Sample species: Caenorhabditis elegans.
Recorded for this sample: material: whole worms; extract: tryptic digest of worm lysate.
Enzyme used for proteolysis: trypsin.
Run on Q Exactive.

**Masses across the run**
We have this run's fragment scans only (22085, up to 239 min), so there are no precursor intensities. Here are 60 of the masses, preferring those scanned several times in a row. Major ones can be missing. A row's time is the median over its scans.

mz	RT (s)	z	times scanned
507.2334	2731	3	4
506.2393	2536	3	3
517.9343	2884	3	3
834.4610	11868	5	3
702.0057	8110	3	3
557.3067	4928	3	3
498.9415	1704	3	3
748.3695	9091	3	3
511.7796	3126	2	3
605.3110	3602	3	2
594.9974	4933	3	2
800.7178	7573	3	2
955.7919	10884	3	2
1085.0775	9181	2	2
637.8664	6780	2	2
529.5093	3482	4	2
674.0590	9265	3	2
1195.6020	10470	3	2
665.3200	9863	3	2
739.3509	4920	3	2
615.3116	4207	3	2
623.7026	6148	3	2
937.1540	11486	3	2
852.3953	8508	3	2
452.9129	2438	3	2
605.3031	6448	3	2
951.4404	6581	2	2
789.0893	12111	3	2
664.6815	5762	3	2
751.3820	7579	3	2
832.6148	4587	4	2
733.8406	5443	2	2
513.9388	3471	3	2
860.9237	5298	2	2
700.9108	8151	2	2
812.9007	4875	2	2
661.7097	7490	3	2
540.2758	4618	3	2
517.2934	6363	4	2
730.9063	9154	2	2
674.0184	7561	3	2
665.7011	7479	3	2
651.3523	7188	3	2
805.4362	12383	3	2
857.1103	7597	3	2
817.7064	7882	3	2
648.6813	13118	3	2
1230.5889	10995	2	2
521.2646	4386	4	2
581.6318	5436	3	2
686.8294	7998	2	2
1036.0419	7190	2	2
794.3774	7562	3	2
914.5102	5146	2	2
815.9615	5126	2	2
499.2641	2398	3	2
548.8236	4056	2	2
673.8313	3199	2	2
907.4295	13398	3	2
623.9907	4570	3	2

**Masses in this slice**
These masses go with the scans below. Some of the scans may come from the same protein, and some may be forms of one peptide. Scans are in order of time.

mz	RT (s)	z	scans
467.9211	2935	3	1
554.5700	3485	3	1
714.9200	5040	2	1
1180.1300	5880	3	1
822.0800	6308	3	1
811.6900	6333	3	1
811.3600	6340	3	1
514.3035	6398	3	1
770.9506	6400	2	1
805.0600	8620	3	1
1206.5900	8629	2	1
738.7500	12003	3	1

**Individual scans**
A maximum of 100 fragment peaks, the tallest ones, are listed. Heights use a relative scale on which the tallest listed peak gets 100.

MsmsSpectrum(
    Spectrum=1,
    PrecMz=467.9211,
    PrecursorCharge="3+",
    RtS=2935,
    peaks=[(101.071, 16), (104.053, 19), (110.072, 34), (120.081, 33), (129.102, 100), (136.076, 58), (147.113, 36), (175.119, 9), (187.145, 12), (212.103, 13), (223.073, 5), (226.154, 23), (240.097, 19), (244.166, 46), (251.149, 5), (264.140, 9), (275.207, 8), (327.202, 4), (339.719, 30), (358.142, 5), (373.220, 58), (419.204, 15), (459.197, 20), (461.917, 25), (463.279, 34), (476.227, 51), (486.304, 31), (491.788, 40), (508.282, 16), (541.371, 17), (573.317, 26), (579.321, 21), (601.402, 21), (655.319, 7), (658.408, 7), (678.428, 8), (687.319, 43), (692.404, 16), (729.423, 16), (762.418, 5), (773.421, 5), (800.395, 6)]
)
Annotation: 175.119 (y1 +R), 373.220 (y3 +PT), 486.304 (y4 +L), 729.423 (y6 +DK), 463.279 (y8 2+ +PV), 491.788 (y9 2+ +G), 573.317 (y10 2+ +Y), 240.097 (b2-NH3), 459.197 (b4-H2O), 655.319 (b6-H2O), 101.071 (a1), 461.917 (precursor-H2O 3+), 136.076 (imm Y)
Candidate: QQYGPVDKLPTR
Conf.: confident
Source protein: Pyruvate carboxylase 1 (pyc-1, O17732)
Further peaks fit a co-eluting peptide: RFDGPNIINVKK (3+), giving 147.113 (y1), 275.207 (y2), 419.204 (b3), 476.227 (b4), 601.402 (y5), 687.319 (b6)

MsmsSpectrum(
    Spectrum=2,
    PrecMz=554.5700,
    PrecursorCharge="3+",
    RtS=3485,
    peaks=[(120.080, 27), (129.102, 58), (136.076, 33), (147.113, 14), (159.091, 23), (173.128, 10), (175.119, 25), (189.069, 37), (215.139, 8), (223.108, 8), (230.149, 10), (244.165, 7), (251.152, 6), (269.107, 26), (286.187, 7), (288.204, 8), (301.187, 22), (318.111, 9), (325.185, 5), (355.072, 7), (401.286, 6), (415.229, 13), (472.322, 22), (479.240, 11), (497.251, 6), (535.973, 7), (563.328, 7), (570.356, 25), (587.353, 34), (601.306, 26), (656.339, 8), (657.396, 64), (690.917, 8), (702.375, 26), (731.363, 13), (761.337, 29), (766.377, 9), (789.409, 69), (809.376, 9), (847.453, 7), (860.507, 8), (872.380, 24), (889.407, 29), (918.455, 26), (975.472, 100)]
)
Annotation: 147.113 (y1 +K), 244.165 (y2 +P), 301.187 (y3 +G), 415.229 (y4 +N), 601.306 (y5 +W), 761.337 (y6 +C(cam)), 889.407 (y7 +Q), 269.107 (b2 +MH), 129.102 (y1-H2O), 872.380 (y7-NH3), 120.080 (imm F), 159.091 (imm W)
Candidate: MHFGDGQQC(cam)WNGPK
Conf.: confident
Source protein: Glucosidase 2 subunit beta (CELE_ZK1307.8, G5EC87)
Further peaks fit a co-eluting peptide: MGESDDAILR (2+), giving 175.119 (y1), 189.069 (b2), 288.204 (y2), 318.111 (b3), 401.286 (y3), 472.322 (y4), 587.353 (y5), 702.375 (y6), 789.409 (y7), 918.455 (y8), 975.472 (y9)

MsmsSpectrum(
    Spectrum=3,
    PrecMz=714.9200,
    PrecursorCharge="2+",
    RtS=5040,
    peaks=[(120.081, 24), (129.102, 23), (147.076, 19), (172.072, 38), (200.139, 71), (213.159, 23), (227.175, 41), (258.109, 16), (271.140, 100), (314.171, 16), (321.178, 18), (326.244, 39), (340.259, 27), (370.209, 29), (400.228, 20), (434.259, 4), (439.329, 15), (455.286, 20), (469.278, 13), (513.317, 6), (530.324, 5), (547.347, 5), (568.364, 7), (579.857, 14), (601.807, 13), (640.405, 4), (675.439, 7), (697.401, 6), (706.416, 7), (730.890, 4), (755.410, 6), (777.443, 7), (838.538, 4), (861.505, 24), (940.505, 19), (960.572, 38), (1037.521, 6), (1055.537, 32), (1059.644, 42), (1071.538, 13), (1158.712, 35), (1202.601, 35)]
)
Annotation: 321.178 (y3 +SSK), 434.259 (y4 +I), 547.347 (y5 +L), 675.439 (y6 +K), 861.505 (y8 +AD), 960.572 (y9 +V), 1059.644 (y10 +V), 530.324 (y10 2+), 1158.712 (y11 +V), 579.857 (y11 2+), 172.072 (b2 +NG), 271.140 (b3 +V), 370.209 (b4 +V), 469.278 (b5 +V), 129.102 (y1-H2O), 706.416 (precursor-NH3 2+), 227.175 (internal LI)
Candidate: NGVVVVADKLISSK
Conf.: fairly confident
Source protein: Proteasome subunit alpha type-3 (pas-7, Q09583)
Further peaks fit a co-eluting peptide: NLFDYSNLTSKK (2+), giving 777.443 (y7), 940.505 (y8), 1055.537 (y9), 1202.601 (y10)

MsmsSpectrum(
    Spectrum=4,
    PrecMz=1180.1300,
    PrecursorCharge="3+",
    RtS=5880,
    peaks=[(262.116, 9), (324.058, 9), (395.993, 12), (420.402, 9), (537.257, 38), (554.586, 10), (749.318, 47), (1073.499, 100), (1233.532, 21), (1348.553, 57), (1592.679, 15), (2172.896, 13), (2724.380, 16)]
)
Annotation: 749.318 (y6), 1073.499 (y9 +PNI), 537.257 (y9 2+), 1233.532 (y10 +C(cam)), 1348.553 (y11 +D)
Candidate: VNDKLC(cam)DC(cam)C(cam)DGSDEYDSGVDC(cam)PNIC(cam)DELGR via the M+1 peak
Conf.: tentative
Also possible: VN(deam)DKLC(cam)DC(cam)C(cam)DGSDEYDSGVDC(cam)PNIC(cam)DELGR - doubtful
The 1 Da shift has two readings: isotope or deamidation.
Source protein: Glucosidase 2 subunit beta (CELE_ZK1307.8, G5EC87), if the peptide is right

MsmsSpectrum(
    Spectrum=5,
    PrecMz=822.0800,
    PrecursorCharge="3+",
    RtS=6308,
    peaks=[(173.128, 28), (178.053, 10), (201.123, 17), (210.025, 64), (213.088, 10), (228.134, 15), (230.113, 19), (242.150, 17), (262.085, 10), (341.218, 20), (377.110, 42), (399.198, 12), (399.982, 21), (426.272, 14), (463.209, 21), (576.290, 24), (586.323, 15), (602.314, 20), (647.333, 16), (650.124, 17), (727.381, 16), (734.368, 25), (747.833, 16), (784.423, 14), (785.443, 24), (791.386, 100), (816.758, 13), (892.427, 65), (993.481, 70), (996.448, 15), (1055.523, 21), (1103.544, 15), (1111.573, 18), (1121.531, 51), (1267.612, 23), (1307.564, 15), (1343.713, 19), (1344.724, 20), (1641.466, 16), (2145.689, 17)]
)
Annotation: 463.209 (y3 +QC(cam)R), 576.290 (y4 +I), 647.333 (y5 +A), 734.368 (y6 +S), 791.386 (y7 +G), 892.427 (y8 +T), 993.481 (y9 +T), 1121.531 (y10 +Q), 201.123 (b2 +SL), 785.443 (b7), 1343.713 (b12), 1103.544 (y10-H2O), 1111.573 (b10-H2O), 727.381 (b13-H2O 2+), 173.128 (a2), 230.113 (internal QT), 242.150 (internal IQ), 1344.724 (b12 isotope)
Candidate: SLDDLKLSQETIQTTGSAIQC(cam)R
Conf.: fairly confident
Source protein: Pyruvate carboxylase 1 (pyc-1, O17732)

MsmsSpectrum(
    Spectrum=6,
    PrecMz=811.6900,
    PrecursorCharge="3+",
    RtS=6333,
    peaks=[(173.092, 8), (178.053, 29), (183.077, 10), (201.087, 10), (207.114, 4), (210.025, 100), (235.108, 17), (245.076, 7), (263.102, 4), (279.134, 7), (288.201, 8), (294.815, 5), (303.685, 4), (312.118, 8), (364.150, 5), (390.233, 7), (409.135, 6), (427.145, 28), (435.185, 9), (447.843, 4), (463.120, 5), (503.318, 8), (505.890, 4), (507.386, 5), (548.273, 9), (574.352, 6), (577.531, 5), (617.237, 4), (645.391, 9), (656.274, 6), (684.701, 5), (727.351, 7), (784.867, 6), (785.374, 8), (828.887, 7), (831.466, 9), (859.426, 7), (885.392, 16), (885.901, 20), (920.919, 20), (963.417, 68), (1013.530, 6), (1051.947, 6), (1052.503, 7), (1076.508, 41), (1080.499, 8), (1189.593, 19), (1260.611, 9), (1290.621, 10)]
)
Annotation: 390.233 (y3 +KDK), 503.318 (y4 +L), 574.352 (y5 +A), 645.391 (y6 +A), 831.466 (y7 +W), 1290.621 (y12), 727.351 (y13 2+ +Y), 784.867 (y14 2+ +D), 885.392 (y16 2+ +NS), 920.919 (y17 2+ +A), 201.087 (b2 +EA), 183.077 (b2-H2O), 312.118 (b3-H2O), 427.145 (b4-H2O), 173.092 (a2), 785.374 (y14 2+ isotope), 885.901 (y16 2+ isotope)
Candidate: EAEDFANSDYGEDSAWAALKDK via the M+1 peak
Conf.: confident
Source protein: Glucosidase 2 subunit beta (CELE_ZK1307.8, G5EC87)

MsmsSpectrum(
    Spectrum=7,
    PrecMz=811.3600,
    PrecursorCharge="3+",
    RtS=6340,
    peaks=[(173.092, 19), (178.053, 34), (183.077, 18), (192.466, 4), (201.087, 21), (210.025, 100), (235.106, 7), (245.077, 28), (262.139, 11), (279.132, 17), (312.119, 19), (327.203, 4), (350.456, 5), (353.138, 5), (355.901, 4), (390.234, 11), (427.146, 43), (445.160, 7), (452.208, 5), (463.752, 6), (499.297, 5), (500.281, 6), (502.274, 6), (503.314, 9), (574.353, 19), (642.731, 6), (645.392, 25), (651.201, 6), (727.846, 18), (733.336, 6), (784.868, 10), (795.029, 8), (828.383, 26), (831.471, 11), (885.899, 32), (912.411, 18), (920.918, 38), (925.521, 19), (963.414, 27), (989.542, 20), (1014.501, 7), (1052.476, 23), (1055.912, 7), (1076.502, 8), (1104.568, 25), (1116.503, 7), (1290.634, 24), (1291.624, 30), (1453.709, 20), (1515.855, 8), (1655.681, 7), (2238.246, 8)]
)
Annotation: 262.139 (y2 +DK), 390.234 (y3 +K), 503.314 (y4 +L), 574.353 (y5 +A), 645.392 (y6 +A), 831.471 (y7 +W), 989.542 (y9 +SA), 1104.568 (y10 +D), 1290.634 (y12 +GE), 1453.709 (y13 +Y), 784.868 (y14 2+ +D), 828.383 (y15 2+ +S), 920.918 (y17 2+ +AN), 1116.503 (y20 2+ +EDF), 201.087 (b2 +EA), 445.160 (b4 +ED), 912.411 (y17-NH3 2+), 183.077 (b2-H2O), 312.119 (b3-H2O), 427.146 (b4-H2O), 173.092 (a2), 245.077 (internal ED)
Candidate: EAEDFANSDYGEDSAWAALKDK
Conf.: confident
Source protein: Glucosidase 2 subunit beta (CELE_ZK1307.8, G5EC87)

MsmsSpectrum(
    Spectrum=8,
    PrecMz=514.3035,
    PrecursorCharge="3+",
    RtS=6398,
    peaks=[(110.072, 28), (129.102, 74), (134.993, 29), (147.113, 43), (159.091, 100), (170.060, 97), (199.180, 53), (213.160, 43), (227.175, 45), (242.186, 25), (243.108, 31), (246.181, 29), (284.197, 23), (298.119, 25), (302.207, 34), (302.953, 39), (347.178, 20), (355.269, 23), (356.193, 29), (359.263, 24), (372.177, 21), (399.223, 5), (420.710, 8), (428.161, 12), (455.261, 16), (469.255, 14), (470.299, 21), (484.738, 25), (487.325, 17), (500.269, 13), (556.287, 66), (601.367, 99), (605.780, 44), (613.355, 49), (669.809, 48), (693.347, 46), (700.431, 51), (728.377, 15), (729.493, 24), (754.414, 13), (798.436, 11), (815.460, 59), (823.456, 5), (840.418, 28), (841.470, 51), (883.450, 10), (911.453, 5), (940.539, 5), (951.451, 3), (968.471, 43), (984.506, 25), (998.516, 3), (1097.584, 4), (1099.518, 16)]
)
Annotation: 147.113 (y1 +K), 246.181 (y2 +V), 359.263 (y3 +L), 487.325 (y4 +Q), 601.367 (y5 +N), 700.431 (y6 +V), 815.460 (y7 +D), 242.186 (b2 +LK), 355.269 (b3 +I), 613.355 (b5 +EE), 841.470 (b7 +LD), 940.539 (b8 +V), 129.102 (y1-H2O), 470.299 (y4-NH3), 798.436 (y7-NH3), 399.223 (y7-H2O 2+), 823.456 (b7-H2O), 356.193 (internal NQL), 372.177 (internal IEE), 455.261 (internal VNQL), 500.269 (internal KIEE)
Candidate: LKIEELDVNQLVK
Conf.: confident
Source protein: Proteasome subunit alpha type-3 (pas-7, Q09583)
Further peaks fit a co-eluting peptide: WQQMGAFHSFFR (3+), giving 469.255 (y3), 556.287 (y4), 693.347 (y5), 840.418 (y6), 911.453 (y7), 968.471 (y8), 1099.518 (y9)

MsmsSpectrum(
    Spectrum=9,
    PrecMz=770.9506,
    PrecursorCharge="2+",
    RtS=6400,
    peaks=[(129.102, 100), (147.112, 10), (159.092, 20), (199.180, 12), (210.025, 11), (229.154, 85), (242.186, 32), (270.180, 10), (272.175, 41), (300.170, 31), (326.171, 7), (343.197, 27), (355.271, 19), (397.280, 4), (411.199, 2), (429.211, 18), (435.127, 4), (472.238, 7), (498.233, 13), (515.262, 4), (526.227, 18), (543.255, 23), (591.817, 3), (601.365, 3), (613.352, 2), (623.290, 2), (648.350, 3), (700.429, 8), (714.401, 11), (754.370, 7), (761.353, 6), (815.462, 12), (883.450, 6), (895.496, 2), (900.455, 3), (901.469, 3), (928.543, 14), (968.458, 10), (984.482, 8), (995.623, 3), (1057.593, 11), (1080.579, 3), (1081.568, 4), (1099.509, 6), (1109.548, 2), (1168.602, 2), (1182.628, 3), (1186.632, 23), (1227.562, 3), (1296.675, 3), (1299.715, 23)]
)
The same neutral mass as scan 8, in a different charge state and at about the same time. The peaks in common include scan 8's b2, b3, b5, y1, y5, y6 and y7.
Annotation: 147.112 (y1 +K), 601.365 (y5), 700.429 (y6 +V), 815.462 (y7 +D), 928.543 (y8 +L), 1057.593 (y9 +E), 1186.632 (y10 +E), 1299.715 (y11 +I), 714.401 (y12 2+ +K), 242.186 (b2 +LK), 355.271 (b3 +I), 613.352 (b5 +EE), 1182.628 (b10), 591.817 (b10 2+), 129.102 (y1-H2O), 229.154 (y2-NH3), 1168.602 (y10-H2O)
Candidate: LKIEELDVNQLVK
Conf.: confident
Source protein: Proteasome subunit alpha type-3 (pas-7, Q09583)

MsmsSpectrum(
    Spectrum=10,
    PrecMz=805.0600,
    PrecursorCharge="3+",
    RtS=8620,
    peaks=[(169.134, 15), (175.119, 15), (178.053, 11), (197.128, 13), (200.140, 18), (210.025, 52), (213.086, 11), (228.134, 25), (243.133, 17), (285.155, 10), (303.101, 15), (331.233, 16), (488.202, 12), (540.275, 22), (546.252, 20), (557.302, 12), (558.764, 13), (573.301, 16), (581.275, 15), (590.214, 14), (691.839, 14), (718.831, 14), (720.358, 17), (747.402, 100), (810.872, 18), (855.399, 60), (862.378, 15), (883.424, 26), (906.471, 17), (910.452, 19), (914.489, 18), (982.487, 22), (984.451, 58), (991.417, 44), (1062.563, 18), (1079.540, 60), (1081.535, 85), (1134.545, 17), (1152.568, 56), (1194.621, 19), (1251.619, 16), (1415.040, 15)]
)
Annotation: 331.233 (y3 +ALK), 747.402 (y7), 910.452 (y8 +Y), 1081.535 (y10 +GN), 1152.568 (y11 +A), 1251.619 (y12 +V), 991.417 (b9), 1134.545 (y11-H2O), 228.134 (internal GVA)
Candidate: MFNVNDNVGVAVAGNYPDGFALK via the M+1 peak
Conf.: leaning
Source protein: Proteasome subunit alpha type-3 (pas-7, Q09583), if the peptide is right

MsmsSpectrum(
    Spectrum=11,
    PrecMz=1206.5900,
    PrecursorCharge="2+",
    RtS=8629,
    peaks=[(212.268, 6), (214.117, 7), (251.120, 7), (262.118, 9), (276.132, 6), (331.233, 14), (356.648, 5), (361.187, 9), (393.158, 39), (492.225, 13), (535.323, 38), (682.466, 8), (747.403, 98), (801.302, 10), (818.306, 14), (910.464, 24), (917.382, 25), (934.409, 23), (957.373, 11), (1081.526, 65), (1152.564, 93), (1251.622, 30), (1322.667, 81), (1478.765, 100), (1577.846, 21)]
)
Annotation: 331.233 (y3 +ALK), 535.323 (y5 +GF), 747.403 (y7 +PD), 910.464 (y8 +Y), 1081.526 (y10 +GN), 1152.564 (y11 +A), 1251.622 (y12 +V), 1322.667 (y13 +A), 1478.765 (y15 +GV), 1577.846 (y16 +V), 393.158 (b3 +MFN), 492.225 (b4 +V), 934.409 (b8), 818.306 (b7-NH3), 917.382 (b8-NH3), 251.120 (a2), 214.117 (internal NV), 262.118 (internal FN), 276.132 (internal GFA), 361.187 (internal FNV)
Candidate: MFNVNDNVGVAVAGNYPDGFALK
Conf.: confident
Source protein: Proteasome subunit alpha type-3 (pas-7, Q09583)

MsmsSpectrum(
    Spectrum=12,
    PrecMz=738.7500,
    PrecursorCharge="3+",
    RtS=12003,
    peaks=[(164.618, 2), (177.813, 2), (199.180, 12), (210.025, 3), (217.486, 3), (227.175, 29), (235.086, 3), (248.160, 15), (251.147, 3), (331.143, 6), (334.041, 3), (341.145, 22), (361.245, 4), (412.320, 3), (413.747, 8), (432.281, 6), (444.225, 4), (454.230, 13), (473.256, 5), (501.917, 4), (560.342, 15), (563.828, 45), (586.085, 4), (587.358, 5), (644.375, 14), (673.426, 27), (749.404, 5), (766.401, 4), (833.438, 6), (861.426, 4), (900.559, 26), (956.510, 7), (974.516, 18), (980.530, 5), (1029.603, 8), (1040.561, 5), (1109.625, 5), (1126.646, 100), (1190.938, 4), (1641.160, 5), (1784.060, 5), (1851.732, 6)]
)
Annotation: 248.160 (y2 +TK), 361.245 (y3 +I), 432.281 (y4 +A), 560.342 (y5 +Q), 673.426 (y6 +I), 900.559 (y8 +NL), 1029.603 (y9 +E), 1126.646 (y10 +P), 563.828 (y10 2+), 227.175 (b2 +LL), 587.358 (b6), 644.375 (b7 +G), 974.516 (b10 +LC(cam)G), 1109.625 (y10-NH3), 956.510 (b10-H2O), 199.180 (a2), 331.143 (internal GLC(cam)), 341.145 (internal PEN), 444.225 (internal LC(cam)GI), 454.230 (internal IPEN)
Candidate: LLVGGFGLC(cam)GIPENLIQAITK via the M+1 peak
Conf.: fairly confident
Source protein: Probable succinyl-CoA:3-ketoacid coenzyme A transferase, mitochondrial (C05C10.3, Q09450)

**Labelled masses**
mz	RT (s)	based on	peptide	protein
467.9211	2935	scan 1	QQYGPVDKLPTR	pyc-1
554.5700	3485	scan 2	MHFGDGQQC(cam)WNGPK	Glucosidase 2 subunit beta (G5EC87)
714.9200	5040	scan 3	NGVVVVADKLISSK	pas-7
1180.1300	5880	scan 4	VNDKLC(cam)DC(cam)C(cam)DGSDEYDSGVDC(cam)PNIC(cam)DELGR via the M+1 peak (uncertain)	Glucosidase 2 subunit beta (G5EC87), if the peptide is right
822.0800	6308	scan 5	SLDDLKLSQETIQTTGSAIQC(cam)R	pyc-1
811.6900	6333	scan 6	EAEDFANSDYGEDSAWAALKDK via the M+1 peak	Glucosidase 2 subunit beta (G5EC87)
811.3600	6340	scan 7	EAEDFANSDYGEDSAWAALKDK	Glucosidase 2 subunit beta (G5EC87)
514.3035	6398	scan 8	LKIEELDVNQLVK	pas-7
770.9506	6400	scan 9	LKIEELDVNQLVK	pas-7
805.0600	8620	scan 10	MFNVNDNVGVAVAGNYPDGFALK via the M+1 peak (uncertain)	pas-7, if the peptide is right
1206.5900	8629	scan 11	MFNVNDNVGVAVAGNYPDGFALK	pas-7
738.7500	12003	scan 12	LLVGGFGLC(cam)GIPENLIQAITK via the M+1 peak	C05C10.3

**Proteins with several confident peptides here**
- Scans 1 and 5: 2 peptides of Pyruvate carboxylase 1 (pyc-1, O17732). These scans cover residues 351-372 and 1021-1032 of its 1175 residues.
- Scans 2, 6 and 7: 2 peptides of Glucosidase 2 subunit beta (CELE_ZK1307.8, G5EC87). These scans cover residues 376-397 and 446-459 of its 507 residues. Scan 4 may belong here too.
- Scans 3, 8, 9 and 11: 3 peptides of Proteasome subunit alpha type-3 (pas-7, Q09583). These scans cover residues 44-57, 67-89 and 179-191 of its 250 residues. Scan 10 may belong here too.